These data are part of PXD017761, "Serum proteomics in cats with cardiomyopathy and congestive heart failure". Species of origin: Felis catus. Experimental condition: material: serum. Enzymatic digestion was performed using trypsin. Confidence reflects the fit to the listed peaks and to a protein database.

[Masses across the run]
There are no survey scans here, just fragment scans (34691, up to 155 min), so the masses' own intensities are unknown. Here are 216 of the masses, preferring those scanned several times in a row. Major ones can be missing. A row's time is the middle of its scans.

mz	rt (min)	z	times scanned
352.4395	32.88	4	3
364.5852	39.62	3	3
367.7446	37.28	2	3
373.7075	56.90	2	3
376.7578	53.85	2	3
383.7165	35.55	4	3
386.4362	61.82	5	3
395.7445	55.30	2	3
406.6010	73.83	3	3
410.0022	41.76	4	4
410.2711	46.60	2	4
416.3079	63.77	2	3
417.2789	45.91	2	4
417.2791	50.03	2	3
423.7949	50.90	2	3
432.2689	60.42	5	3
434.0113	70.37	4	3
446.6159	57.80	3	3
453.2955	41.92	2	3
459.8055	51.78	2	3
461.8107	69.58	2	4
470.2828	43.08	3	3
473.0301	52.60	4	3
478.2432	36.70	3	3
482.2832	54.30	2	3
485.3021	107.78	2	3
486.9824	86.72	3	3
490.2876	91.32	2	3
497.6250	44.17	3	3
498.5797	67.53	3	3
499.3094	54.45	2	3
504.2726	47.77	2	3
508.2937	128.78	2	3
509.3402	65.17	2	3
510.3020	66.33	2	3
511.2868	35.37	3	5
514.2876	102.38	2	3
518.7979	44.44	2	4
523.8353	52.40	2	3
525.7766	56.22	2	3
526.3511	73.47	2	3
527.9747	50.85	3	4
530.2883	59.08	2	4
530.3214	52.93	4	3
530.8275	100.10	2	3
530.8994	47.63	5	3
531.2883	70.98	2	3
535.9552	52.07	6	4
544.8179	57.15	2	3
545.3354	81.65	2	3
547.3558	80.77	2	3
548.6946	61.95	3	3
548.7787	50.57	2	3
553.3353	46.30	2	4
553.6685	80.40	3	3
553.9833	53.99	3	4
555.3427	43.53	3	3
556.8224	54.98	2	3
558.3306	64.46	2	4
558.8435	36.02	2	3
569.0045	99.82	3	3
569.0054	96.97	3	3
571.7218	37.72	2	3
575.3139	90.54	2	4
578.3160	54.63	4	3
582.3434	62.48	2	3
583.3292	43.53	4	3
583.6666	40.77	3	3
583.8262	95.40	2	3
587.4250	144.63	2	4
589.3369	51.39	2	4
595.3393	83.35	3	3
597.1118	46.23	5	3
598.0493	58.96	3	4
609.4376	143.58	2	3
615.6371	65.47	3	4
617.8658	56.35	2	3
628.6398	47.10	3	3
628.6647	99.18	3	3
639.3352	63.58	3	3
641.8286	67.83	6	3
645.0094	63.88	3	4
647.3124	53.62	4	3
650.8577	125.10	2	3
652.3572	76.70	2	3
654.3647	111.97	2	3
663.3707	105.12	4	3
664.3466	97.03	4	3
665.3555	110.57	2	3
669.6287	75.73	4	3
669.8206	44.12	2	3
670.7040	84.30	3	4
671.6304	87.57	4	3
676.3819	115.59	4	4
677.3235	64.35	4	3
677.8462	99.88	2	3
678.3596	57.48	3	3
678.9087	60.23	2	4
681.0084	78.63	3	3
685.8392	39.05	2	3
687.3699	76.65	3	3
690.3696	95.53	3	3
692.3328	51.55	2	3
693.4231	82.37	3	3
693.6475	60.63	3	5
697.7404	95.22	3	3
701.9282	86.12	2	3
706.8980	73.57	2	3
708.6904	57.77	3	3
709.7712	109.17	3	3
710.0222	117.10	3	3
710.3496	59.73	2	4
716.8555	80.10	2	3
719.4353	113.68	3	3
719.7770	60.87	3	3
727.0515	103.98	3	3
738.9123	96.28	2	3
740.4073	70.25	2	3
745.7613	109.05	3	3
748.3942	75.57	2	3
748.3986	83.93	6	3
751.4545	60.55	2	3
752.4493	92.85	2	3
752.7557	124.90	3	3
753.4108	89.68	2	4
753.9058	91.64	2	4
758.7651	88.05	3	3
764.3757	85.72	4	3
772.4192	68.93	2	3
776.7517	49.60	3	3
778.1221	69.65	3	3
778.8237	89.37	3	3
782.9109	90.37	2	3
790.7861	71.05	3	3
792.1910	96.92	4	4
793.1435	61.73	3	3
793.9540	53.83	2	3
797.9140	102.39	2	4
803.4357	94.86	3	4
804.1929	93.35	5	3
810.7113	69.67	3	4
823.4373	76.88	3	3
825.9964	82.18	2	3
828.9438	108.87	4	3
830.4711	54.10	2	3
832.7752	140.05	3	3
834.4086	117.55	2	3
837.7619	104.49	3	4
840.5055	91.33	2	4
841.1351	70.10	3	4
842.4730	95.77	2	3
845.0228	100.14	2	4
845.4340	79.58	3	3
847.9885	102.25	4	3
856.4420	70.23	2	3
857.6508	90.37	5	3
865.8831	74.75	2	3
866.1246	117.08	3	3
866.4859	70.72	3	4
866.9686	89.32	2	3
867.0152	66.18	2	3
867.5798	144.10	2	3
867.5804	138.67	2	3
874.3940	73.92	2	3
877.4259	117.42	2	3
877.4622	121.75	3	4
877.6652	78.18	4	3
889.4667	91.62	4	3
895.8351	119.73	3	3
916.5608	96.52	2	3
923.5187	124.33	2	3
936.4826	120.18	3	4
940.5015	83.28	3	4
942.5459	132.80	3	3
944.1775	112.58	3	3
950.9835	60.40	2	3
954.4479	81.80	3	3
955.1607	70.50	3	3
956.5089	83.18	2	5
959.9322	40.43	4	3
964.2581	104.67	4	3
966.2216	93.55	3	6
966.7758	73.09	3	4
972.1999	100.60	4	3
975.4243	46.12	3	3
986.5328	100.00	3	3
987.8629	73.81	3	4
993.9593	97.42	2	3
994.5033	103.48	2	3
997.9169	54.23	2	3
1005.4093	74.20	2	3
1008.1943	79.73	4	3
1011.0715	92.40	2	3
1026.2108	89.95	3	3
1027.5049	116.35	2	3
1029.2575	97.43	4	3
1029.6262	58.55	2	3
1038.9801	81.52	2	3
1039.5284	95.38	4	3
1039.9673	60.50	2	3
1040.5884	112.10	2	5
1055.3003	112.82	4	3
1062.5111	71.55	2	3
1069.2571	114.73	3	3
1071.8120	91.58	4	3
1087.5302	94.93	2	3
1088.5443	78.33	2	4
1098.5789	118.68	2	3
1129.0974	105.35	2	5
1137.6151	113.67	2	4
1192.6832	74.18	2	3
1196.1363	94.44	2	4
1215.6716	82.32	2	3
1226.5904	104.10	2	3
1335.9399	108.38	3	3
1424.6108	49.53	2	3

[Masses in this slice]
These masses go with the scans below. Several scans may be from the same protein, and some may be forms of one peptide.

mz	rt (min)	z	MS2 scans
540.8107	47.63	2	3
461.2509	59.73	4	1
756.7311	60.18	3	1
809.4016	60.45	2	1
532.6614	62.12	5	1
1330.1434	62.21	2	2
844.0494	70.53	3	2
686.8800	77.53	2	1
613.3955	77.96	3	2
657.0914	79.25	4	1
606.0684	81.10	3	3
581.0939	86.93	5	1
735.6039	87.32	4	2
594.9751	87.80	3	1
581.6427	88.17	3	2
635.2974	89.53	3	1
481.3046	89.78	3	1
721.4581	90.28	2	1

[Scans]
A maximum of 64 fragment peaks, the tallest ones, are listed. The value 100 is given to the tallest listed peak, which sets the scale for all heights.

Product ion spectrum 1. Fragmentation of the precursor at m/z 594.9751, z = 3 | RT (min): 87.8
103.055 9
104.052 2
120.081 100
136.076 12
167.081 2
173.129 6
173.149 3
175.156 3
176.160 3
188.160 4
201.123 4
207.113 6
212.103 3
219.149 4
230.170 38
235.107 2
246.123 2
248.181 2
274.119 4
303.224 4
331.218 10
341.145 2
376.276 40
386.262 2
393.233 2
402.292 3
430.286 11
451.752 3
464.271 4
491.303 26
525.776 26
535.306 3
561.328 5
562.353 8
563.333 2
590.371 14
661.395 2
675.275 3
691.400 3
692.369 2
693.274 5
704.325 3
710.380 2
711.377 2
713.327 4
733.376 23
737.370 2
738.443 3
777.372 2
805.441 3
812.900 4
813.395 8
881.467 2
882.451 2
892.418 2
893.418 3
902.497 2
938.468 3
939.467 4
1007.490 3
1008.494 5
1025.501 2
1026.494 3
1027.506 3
Peak annotations: none
Candidate sequences: unknown

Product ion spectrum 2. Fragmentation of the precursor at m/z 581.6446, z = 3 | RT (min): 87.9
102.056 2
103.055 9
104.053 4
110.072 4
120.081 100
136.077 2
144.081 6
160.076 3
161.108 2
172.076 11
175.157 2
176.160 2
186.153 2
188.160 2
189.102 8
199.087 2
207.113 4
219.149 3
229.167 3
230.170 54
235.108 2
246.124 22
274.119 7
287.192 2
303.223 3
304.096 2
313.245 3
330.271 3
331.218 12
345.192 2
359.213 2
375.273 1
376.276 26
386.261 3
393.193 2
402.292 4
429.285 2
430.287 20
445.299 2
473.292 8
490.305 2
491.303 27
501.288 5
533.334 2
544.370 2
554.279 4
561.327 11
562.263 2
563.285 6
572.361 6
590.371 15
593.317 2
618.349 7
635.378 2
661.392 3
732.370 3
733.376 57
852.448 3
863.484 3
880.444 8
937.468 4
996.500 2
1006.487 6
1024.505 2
Peak annotations: 376.276 y1; 491.303 y2; 590.371 y3; 863.484 y6; 331.218 b1; 430.287 b2; 561.327 b3; 618.349 b4; 733.376 b5; 880.444 b6; 937.468 b7; 1006.487 b8; 473.292 y2-H2O; 572.361 y3-H2O; 303.223 a1; 402.292 a2; 533.334 a3; 852.448 a6; 274.119 internal FGS(-h2o); 304.096 internal MGD; 104.053 imm. M; 120.081 imm. F; 230.170 cleaved tag
Candidate sequences:
#1 (tmt)-TVMGDFGS(-h2o)FVDK(tmt) (prob. 0.85)
#2 none of these (prob. 0.15)
Source protein: Albumin (ALB, P49064)

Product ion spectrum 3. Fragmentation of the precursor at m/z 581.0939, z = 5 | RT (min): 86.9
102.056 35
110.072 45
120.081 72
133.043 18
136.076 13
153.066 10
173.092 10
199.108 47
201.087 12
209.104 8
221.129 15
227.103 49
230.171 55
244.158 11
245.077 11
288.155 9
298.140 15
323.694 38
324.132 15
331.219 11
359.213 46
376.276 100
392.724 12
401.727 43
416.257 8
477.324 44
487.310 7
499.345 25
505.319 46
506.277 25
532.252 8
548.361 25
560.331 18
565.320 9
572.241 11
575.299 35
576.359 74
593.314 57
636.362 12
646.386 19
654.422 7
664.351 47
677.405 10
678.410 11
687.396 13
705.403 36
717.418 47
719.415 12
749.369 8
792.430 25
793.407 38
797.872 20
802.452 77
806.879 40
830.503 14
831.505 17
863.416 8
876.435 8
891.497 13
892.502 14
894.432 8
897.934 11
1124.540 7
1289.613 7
Peak annotations: 376.276 y1; 505.319 y2; 576.359 y3; 705.403 y4; 802.452 y5; 401.727 y5²⁺; 359.213 b1; 506.277 b2; 593.314 b3; 664.351 b4; 793.407 b5; 894.432 b6; 1289.613 b9; 749.369 b11²⁺; 806.879 b12²⁺; 863.416 b13²⁺; 487.310 y2-H2O; 244.158 y2-H2O²⁺; 687.396 y4-H2O; 392.724 y5-H2O²⁺; 575.299 b3-H2O; 876.435 b6-H2O; 1124.540 b8-H2O; 797.872 b12-H2O²⁺; 331.219 a1; 565.320 a3; 173.092 internal AE-CO; 199.108 internal PE-CO; 201.087 internal AE; 209.104 internal HA; 227.103 internal PE; 298.140 internal PEA; 324.132 internal HAD; 102.056 imm. E; 110.072 imm. H; 120.081 imm. F; 133.043 imm. C(cam); 230.171 cleaved tag
Candidate sequences:
#1 (tmt)-EFSAETFTFHADLC(cam)TLPEAEK(tmt) (prob. 0.99)
Source protein: Albumin (ALB, P49064)

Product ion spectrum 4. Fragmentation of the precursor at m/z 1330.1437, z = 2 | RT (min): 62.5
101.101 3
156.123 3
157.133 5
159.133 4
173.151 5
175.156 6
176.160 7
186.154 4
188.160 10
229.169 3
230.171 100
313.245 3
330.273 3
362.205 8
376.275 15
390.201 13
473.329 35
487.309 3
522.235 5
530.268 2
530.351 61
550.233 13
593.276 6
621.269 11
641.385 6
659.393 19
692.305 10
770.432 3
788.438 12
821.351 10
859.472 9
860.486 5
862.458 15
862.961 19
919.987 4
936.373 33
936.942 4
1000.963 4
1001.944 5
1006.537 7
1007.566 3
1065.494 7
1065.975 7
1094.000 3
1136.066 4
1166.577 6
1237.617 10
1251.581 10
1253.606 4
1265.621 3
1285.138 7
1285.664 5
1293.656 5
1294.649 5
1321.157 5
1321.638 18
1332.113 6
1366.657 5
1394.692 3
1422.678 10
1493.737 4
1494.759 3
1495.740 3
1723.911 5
Peak annotations: 376.275 y1; 473.329 y2; 530.351 y3; 659.393 y4; 788.438 y5; 859.472 y6; 1006.537 y7; 1166.577 y8; 1237.617 y9; 1366.657 y10; 1723.911 y11; 862.458 y11²⁺; 919.987 y12²⁺; 390.201 b1; 550.233 b2; 621.269 b3; 692.305 b4; 821.351 b5; 936.373 b6; 1422.678 b8; 1493.737 b9; 1000.963 b13²⁺; 1094.000 b15²⁺; 641.385 y4-H2O; 770.432 y5-H2O; 362.205 a1; 522.235 a2; 593.276 a3; 1394.692 a8; 1321.157 precursor-H2O²⁺; 1321.638 precursor-NH3²⁺; 487.309 internal K(tmt)E; 230.171 cleaved tag; 862.961 y11²⁺ 13C
Candidate sequences:
#1 (tmt)-C(cam)C(cam)AAEDK(tmt)EAC(cam)FAEEGPK(tmt) (prob. 0.99)
Source protein: Albumin (ALB, P49064)

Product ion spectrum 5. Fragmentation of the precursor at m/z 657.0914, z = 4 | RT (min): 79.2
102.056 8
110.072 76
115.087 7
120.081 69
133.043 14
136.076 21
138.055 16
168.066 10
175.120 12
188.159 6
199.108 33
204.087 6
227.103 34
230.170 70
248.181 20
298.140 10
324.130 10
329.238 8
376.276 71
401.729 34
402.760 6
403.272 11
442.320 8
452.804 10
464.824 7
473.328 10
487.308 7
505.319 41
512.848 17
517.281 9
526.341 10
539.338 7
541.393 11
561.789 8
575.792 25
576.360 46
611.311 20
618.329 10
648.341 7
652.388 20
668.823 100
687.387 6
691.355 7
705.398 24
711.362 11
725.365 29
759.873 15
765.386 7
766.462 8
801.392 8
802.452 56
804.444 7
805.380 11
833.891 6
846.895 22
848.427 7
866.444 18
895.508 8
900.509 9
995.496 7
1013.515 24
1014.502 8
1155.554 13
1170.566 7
Relative to scan 3, this peptide measures about 276.10 Da lighter. Recurring here: that scan's y1, y2, y3, y4, y5 and y5²⁺. Moved by the same mass, divided by the ion's charge: that scan's b6 to 618.329 (b4 here), b9 to 1013.515 (b7 here), b11²⁺ to 611.311 (b9²⁺ here), b12²⁺ to 668.823 (b10²⁺ here), b13²⁺ to 725.365 (b11²⁺ here).
Peak annotations: 376.276 y1; 505.319 y2; 576.360 y3; 705.398 y4; 802.452 y5; 401.729 y5²⁺; 517.281 b3; 618.329 b4; 866.444 b6; 1013.515 b7; 575.792 b8²⁺; 611.311 b9²⁺; 668.823 b10²⁺; 725.365 b11²⁺; 805.380 b12²⁺; 487.308 y2-H2O; 687.387 y4-H2O; 995.496 b7-H2O; 846.895 b13-H2O²⁺; 199.108 internal PE-CO; 227.103 internal PE; 298.140 internal PEA; 324.130 internal HAD; 102.056 imm. E; 110.072 imm. H; 120.081 imm. F; 133.043 imm. C(cam); 230.170 cleaved tag
Candidate sequences:
#1 (tmt)-SAETFTFHADLC(cam)TLPEAEK(tmt) (prob. 0.99)
Source protein: Albumin (ALB, P49064)

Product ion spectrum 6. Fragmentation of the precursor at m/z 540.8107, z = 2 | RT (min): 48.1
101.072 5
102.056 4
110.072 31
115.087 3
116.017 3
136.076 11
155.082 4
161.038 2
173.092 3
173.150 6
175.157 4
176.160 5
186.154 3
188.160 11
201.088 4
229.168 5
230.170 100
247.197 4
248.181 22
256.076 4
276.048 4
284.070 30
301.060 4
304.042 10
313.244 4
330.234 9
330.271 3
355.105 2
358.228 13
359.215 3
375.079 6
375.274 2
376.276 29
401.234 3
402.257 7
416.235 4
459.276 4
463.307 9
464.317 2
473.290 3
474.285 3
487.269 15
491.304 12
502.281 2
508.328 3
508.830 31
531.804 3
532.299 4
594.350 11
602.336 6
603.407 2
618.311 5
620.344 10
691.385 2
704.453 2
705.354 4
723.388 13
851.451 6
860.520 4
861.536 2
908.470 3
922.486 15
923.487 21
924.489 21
Peak annotations: 376.276 y1; 463.307 y2; 502.281 b4; 474.285 a4; 531.804 precursor-NH3²⁺; 230.170 cleaved tag
Candidate sequences:
#1 (tmt)-GGTGDSK(tmt) selected as M+1 (prob. 0.45)
#2 none of these (prob. 0.55)
Source protein: Microtubule crosslinking factor 1 (MTCL1, A0ABI7W9N5), if the peptide is right

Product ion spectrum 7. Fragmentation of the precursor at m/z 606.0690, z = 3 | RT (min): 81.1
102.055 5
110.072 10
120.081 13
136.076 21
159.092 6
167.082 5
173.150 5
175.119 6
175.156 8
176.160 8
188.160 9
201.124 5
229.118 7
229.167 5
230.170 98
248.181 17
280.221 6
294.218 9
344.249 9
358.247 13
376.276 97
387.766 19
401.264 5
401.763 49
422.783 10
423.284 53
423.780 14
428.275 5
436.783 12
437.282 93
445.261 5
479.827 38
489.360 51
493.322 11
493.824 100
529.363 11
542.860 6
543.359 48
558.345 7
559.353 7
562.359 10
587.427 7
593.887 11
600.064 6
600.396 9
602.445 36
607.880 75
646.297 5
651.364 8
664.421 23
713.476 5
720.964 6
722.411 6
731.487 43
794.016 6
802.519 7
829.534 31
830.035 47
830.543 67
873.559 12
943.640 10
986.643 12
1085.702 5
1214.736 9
Peak annotations: 376.276 y1; 489.360 y2; 602.445 y3; 731.487 y4; 943.640 y6; 587.427 b1; 294.218 b1²⁺; 358.247 b2²⁺; 802.519 b3; 401.763 b3²⁺; 873.559 b4; 437.282 b4²⁺; 986.643 b5; 493.824 b5²⁺; 1085.702 b6; 543.359 b6²⁺; 607.880 b7²⁺; 664.421 b8²⁺; 720.964 b9²⁺; 713.476 y4-H2O; 428.275 b4-H2O²⁺; 600.064 precursor-H2O³⁺; 600.396 precursor-NH3³⁺; 201.124 internal VE-CO; 229.118 internal VE; 102.055 imm. E; 230.170 cleaved tag
Candidate sequences:
#1 (tmt)-K(tmt)QSALVELLK(tmt) (prob. 0.99)
Source protein: Albumin (ALB, P49064)

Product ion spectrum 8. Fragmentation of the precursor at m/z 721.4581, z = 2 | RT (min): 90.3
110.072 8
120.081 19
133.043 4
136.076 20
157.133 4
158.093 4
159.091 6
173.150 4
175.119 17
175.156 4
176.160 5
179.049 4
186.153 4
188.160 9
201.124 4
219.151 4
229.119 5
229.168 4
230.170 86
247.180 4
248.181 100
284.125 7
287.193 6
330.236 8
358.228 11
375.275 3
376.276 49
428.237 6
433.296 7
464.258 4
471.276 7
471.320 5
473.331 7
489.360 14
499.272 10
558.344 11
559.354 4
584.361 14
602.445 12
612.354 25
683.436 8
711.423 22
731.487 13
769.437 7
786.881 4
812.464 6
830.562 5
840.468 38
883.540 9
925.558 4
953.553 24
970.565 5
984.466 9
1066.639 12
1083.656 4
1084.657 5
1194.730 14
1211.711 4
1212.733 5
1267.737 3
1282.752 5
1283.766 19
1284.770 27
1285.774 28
Peak annotations: 376.276 y1; 489.360 y2; 602.445 y3; 731.487 y4; 830.562 y5; 428.237 b2; 499.272 b3; 612.354 b4; 711.423 b5; 840.468 b6; 953.553 b7; 1066.639 b8; 471.276 a3; 584.361 a4; 925.558 a7; 230.170 cleaved tag
Candidate sequences:
#1 (tmt)-Q(-nh3)SALVELLK(tmt) (prob. 0.35)
#2 none of these (prob. 0.65)
Source protein: Albumin (ALB, P49064), if the peptide is right

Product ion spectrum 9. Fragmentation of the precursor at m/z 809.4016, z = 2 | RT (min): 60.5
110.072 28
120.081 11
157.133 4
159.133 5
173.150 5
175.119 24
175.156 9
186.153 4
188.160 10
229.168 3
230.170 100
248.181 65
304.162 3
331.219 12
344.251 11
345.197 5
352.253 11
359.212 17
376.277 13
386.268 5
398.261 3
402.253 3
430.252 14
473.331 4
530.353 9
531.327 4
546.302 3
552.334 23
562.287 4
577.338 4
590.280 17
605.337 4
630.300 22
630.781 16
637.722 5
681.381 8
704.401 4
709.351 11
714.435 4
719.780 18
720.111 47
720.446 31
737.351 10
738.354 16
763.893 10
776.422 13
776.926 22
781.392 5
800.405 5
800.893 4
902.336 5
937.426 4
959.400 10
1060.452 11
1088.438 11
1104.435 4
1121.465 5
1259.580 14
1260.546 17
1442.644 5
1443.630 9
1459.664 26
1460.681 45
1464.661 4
Relative to scan 4, the neutral mass is about 1041.48 Da lighter. Shared peaks include that scan's y1, y2 and y3.
Peak annotations: 376.277 y1; 473.331 y2; 530.353 y3; 681.381 y4; 1259.580 y9; 630.300 y9²⁺; 359.212 b1; 430.252 b2; 590.280 b3; 737.351 b4; 937.426 b6; 1088.438 b7; 331.219 a1; 402.253 a2; 562.287 a3; 709.351 a4; 800.405 precursor-H2O²⁺; 800.893 precursor-NH3²⁺; 120.081 imm. F; 230.170 cleaved tag
Candidate sequences:
#1 (tmt)-EAC(cam)FAEEGPK(tmt) and a sodium ion in place of a proton (+21.982 Da), position not fixed by the fragments (prob. 0.90)
Source protein: Albumin (ALB, P49064)

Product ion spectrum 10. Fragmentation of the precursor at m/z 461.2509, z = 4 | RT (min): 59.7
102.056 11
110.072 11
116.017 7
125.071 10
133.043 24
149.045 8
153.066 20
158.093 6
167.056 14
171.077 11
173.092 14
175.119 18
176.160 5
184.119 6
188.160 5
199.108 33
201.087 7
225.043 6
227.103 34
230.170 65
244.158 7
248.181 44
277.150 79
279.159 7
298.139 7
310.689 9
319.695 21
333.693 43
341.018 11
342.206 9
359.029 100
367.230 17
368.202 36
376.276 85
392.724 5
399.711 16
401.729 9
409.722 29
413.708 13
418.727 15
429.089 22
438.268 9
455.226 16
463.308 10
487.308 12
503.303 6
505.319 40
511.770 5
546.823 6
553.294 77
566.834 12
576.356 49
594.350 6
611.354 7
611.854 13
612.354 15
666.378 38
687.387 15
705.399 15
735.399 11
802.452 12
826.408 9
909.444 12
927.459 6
Against scan 5, this peptide measures about 783.36 Da lighter. The peaks in common include scan 5's y1, y2, y3, y4, y5 and y5²⁺. Moved by the same mass, divided by the ion's charge: that scan's b11²⁺ to 333.693 (b4²⁺ here), b12²⁺ to 413.708 (b5²⁺ here).
Peak annotations: 376.276 y1; 505.319 y2; 576.356 y3; 705.399 y4; 802.452 y5; 401.729 y5²⁺; 367.230 b1; 184.119 b1²⁺; 438.268 b2; 553.294 b3; 277.150 b3²⁺; 666.378 b4; 333.693 b4²⁺; 826.408 b5; 413.708 b5²⁺; 927.459 b6; 487.308 y2-H2O; 244.158 y2-H2O²⁺; 687.387 y4-H2O; 392.724 y5-H2O²⁺; 909.444 b6-H2O; 455.226 b6-H2O²⁺; 511.770 b7-H2O²⁺; 173.092 internal EA-CO; 199.108 internal PE-CO; 201.087 internal EA; 227.103 internal PE; 298.139 internal PEA; 102.056 imm. E; 110.072 imm. H; 133.043 imm. C(cam); 230.170 cleaved tag
Candidate sequences:
#1 (tmt)-HADLC(cam)TLPEAEK(tmt) (prob. 0.99)
Source protein: Albumin (ALB, P49064)

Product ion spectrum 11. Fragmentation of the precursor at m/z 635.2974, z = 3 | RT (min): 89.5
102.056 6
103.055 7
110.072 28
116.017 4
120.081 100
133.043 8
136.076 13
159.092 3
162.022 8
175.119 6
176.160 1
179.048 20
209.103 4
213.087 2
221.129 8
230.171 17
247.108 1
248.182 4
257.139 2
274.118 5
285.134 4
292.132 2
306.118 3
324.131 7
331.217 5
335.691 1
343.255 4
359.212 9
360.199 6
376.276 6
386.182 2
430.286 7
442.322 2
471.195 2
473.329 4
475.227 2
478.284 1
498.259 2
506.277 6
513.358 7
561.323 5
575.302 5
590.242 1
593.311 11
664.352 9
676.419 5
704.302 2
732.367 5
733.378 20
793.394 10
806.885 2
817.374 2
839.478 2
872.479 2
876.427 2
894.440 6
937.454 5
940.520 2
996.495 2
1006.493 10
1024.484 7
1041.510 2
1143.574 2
Against scan 3, the neutral mass is about 997.56 Da lighter. Recurring here: scan 3's b1, b2, b3, b4, b5, b6 and b12²⁺.
Peak annotations: 179.048 y1; 292.132 y2; 359.212 b1; 506.277 b2; 593.311 b3; 664.352 b4; 793.394 b5; 894.440 b6; 1041.510 b7; 806.885 b12²⁺; 575.302 b3-H2O; 876.427 b6-H2O; 331.217 a1; 478.284 a2; 209.103 internal HA; 257.139 internal FH-CO; 285.134 internal FH; 324.131 internal HAD; 386.182 internal TFH; 471.195 internal FHAD; 102.056 imm. E; 110.072 imm. H; 120.081 imm. F; 133.043 imm. C(cam); 230.171 cleaved tag
Candidate sequences:
#1 (tmt)-EFSAETFTFHADLC(cam) (prob. 0.99)
Source protein: Albumin (ALB, P49064)

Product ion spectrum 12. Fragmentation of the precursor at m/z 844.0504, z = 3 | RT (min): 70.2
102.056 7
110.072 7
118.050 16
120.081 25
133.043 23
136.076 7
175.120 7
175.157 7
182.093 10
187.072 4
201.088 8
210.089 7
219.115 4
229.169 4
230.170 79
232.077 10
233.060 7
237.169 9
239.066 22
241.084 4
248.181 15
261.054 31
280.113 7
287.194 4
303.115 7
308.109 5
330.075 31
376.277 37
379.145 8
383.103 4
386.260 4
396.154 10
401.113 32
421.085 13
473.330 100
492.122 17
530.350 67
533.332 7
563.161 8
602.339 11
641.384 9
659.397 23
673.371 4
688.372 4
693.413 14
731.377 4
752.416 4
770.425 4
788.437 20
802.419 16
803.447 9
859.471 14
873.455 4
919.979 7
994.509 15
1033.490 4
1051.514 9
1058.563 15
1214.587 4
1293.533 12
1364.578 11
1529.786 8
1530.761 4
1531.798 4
Against scan 4, the neutral mass is about 129.14 Da lighter. The peaks in common include that scan's y1, y2, y3, y4, y5 and y6. Moved by the same mass: scan 4's b8 to 1293.533, b9 to 1364.578.
Peak annotations: 376.277 y1; 473.330 y2; 237.169 y2²⁺; 530.350 y3; 659.397 y4; 788.437 y5; 859.471 y6; 1293.533 b8; 1364.578 b9; 641.384 y4-H2O; 770.425 y5-H2O; 303.115 internal C(cam)AA; 379.145 internal AC(cam)F; 102.056 imm. E; 120.081 imm. F; 133.043 imm. C(cam); 230.170 cleaved tag
Candidate sequences:
#1 (tmt)-C(cam)C(cam)AAEDK(succ)EAC(cam)FAEEGPK(tmt) (prob. 0.90)
Source protein: Albumin (ALB, P49064)

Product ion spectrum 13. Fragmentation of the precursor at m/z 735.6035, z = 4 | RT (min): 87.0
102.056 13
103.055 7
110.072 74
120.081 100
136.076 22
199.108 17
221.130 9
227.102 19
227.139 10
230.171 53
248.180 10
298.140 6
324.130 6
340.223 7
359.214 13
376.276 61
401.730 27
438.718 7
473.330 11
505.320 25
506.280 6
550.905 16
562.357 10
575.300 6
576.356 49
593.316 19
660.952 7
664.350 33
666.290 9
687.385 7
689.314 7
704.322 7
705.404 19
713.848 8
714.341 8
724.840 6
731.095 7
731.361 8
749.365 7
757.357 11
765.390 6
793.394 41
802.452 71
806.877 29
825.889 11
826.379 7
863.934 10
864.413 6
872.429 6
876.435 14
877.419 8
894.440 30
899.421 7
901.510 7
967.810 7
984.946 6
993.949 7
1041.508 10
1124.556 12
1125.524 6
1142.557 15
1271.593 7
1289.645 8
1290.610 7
Peak annotations: none
Candidate sequences: no reliable match

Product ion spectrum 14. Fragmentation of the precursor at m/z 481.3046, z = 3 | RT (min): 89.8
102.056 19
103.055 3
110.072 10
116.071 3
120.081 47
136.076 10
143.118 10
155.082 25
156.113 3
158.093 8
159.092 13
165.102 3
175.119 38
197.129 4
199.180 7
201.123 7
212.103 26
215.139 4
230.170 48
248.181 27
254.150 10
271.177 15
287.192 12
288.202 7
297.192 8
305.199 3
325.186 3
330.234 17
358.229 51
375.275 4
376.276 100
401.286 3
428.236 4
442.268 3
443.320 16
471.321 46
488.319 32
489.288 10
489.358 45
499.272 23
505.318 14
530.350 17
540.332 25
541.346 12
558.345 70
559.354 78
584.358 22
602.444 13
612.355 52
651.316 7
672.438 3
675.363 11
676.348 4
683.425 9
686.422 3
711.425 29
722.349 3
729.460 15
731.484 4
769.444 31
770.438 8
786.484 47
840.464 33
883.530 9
Peak annotations: none
Candidate sequences: unknown

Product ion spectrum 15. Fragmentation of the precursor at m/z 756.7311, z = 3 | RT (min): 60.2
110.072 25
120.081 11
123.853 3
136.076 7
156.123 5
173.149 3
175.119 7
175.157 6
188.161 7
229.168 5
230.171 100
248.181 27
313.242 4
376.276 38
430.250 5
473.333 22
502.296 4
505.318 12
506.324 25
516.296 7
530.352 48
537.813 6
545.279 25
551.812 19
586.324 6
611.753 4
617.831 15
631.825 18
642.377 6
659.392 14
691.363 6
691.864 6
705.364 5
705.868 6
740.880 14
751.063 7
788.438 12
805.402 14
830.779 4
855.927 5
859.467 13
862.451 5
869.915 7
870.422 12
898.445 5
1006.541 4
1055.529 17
Relative to scan 4, the neutral mass is about 391.10 Da lighter. Shared peaks include scan 4's y1, y2, y3, y4, y5, y6, y7 and y11²⁺. Moved by the same mass, divided by the ion's charge: that scan's b5 to 430.250 (b2 here), b6 to 545.279 (b3 here), b13²⁺ to 805.402 (b10²⁺ here), b15²⁺ to 898.445 (b12²⁺ here).
Peak annotations: 376.276 y1; 473.333 y2; 530.352 y3; 659.392 y4; 788.438 y5; 859.467 y6; 1006.541 y7; 862.451 y11²⁺; 430.250 b2; 545.279 b3; 516.296 b5²⁺; 551.812 b6²⁺; 631.825 b7²⁺; 705.364 b8²⁺; 740.880 b9²⁺; 805.402 b10²⁺; 869.915 b11²⁺; 898.445 b12²⁺; 751.063 precursor-NH3³⁺; 120.081 imm. F; 230.171 cleaved tag; 705.868 b8²⁺ 13C; 870.422 b11²⁺ 13C
Candidate sequences:
#1 (tmt)-AEDK(tmt)EAC(cam)FAEEGPK(tmt) (prob. 0.99)
Source protein: Albumin (ALB, P49064)

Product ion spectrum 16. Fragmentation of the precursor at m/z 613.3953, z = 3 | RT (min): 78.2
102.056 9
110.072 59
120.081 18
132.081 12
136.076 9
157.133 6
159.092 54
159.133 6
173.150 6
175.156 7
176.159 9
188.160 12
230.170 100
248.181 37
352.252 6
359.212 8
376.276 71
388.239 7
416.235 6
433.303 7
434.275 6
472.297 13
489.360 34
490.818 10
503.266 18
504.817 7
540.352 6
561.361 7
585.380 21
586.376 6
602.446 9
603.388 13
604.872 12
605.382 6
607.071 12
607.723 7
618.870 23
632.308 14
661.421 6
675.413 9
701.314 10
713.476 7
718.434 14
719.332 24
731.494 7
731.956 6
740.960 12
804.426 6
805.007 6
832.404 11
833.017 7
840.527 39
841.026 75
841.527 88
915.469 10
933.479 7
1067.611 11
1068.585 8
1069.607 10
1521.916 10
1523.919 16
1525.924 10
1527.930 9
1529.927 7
Peak annotations: none
Candidate sequences: unassigned

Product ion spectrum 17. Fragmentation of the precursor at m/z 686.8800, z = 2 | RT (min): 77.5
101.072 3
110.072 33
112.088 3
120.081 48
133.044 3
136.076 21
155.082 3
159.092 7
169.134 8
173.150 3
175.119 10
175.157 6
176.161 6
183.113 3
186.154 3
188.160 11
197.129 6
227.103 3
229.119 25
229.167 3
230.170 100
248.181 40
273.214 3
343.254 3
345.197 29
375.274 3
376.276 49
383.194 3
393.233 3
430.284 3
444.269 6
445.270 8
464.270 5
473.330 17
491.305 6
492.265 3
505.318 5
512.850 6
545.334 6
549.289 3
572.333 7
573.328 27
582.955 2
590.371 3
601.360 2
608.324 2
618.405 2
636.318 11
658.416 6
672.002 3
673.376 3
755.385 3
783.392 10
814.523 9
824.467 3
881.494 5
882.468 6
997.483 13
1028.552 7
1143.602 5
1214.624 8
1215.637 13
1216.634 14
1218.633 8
Compared with scan 2, the neutral mass is about 370.17 Da lighter. Recurring here: that scan's y1, y2 and y3. Moved by the same mass: scan 2's b8 to 636.318 (b4 here).
Peak annotations: 376.276 y1; 491.305 y2; 590.371 y3; 824.467 y5; 881.494 y6; 1028.552 y7; 345.197 b1; 492.265 b2; 549.289 b3; 636.318 b4; 783.392 b5; 882.468 b6; 997.483 b7; 464.270 a2; 608.324 a4; 120.081 imm. F; 230.170 cleaved tag
Candidate sequences:
#1 (tmt)-DFGSFVDK(tmt) (prob. 0.99)
Source protein: Albumin (ALB, P49064)

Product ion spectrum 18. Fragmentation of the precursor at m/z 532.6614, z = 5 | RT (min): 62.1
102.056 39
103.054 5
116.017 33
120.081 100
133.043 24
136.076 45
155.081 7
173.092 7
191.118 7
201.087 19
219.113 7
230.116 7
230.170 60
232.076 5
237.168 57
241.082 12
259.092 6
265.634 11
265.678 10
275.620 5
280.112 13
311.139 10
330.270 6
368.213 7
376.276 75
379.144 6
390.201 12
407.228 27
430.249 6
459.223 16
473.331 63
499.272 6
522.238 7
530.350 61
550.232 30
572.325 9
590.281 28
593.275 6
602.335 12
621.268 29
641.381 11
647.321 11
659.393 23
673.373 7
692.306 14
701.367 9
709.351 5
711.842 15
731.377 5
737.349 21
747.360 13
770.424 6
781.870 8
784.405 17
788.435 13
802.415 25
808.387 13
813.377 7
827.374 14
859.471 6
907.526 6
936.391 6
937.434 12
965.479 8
Same neutral mass as scan 4, at another charge and at about the same time. The peaks in common include scan 4's b3, b4, y1, y2, y3, y4, y5 and y6.
Peak annotations: 376.276 y1; 473.331 y2; 237.168 y2²⁺; 530.350 y3; 265.678 y3²⁺; 659.393 y4; 788.435 y5; 859.471 y6; 390.201 b1; 550.232 b2; 621.268 b3; 692.306 b4; 647.321 b7²⁺; 711.842 b8²⁺; 747.360 b9²⁺; 827.374 b10²⁺; 641.381 y4-H2O; 770.424 y5-H2O; 522.238 a2; 593.275 a3; 155.081 internal GP; 173.092 internal AE-CO; 191.118 internal FA-CO; 201.087 internal AE; 219.113 internal FA; 232.076 internal C(cam)A; 241.082 internal EE-H2O; 259.092 internal EE; 379.144 internal AC(cam)F; 602.335 internal EDK(tmt); 673.373 internal AEDK(tmt); 731.377 internal EDK(tmt)E; 102.056 imm. E; 120.081 imm. F; 133.043 imm. C(cam); 230.170 cleaved tag
Candidate sequences:
#1 (tmt)-C(cam)C(cam)AAEDK(tmt)EAC(cam)FAEEGPK(tmt) (prob. 0.99)
Source protein: Albumin (ALB, P49064)

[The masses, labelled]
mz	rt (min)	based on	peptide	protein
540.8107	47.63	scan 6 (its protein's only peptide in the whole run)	(tmt)-GGTGDSK(tmt) selected as M+1 (only a guess)	MTCL1, if the peptide is right (rests on one peptide)
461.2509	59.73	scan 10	(tmt)-HADLC(cam)TLPEAEK(tmt)	ALB
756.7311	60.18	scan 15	(tmt)-AEDK(tmt)EAC(cam)FAEEGPK(tmt)	ALB
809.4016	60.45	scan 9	(tmt)-EAC(cam)FAEEGPK(tmt) and a sodium ion in place of a proton (+21.982 Da), position not fixed by the fragments	ALB
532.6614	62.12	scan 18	(tmt)-C(cam)C(cam)AAEDK(tmt)EAC(cam)FAEEGPK(tmt)	ALB
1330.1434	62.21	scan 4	(tmt)-C(cam)C(cam)AAEDK(tmt)EAC(cam)FAEEGPK(tmt)	ALB
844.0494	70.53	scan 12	(tmt)-C(cam)C(cam)AAEDK(succ)EAC(cam)FAEEGPK(tmt)	ALB
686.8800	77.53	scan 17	(tmt)-DFGSFVDK(tmt)	ALB
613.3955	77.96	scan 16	no label	-
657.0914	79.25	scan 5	(tmt)-SAETFTFHADLC(cam)TLPEAEK(tmt)	ALB
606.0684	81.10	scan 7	(tmt)-K(tmt)QSALVELLK(tmt)	ALB
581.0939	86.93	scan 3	(tmt)-EFSAETFTFHADLC(cam)TLPEAEK(tmt)	ALB
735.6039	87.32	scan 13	no label	-
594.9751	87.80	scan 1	no label	-
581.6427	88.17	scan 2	(tmt)-TVMGDFGS(-h2o)FVDK(tmt)	ALB
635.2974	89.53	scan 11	(tmt)-EFSAETFTFHADLC(cam)	ALB
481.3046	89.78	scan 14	no label	-
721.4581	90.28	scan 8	(tmt)-Q(-nh3)SALVELLK(tmt) (only a guess)	ALB, if the peptide is right

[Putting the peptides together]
- Scans 2, 3, 4, 5, 7, 9, 10, 11, 12, 15, 17 and 18: 10 peptides of Albumin (ALB, P49064). These scans cover residues 525-545, 549-558 and 570-598 of its 608 residues. Scan 8 may belong here too.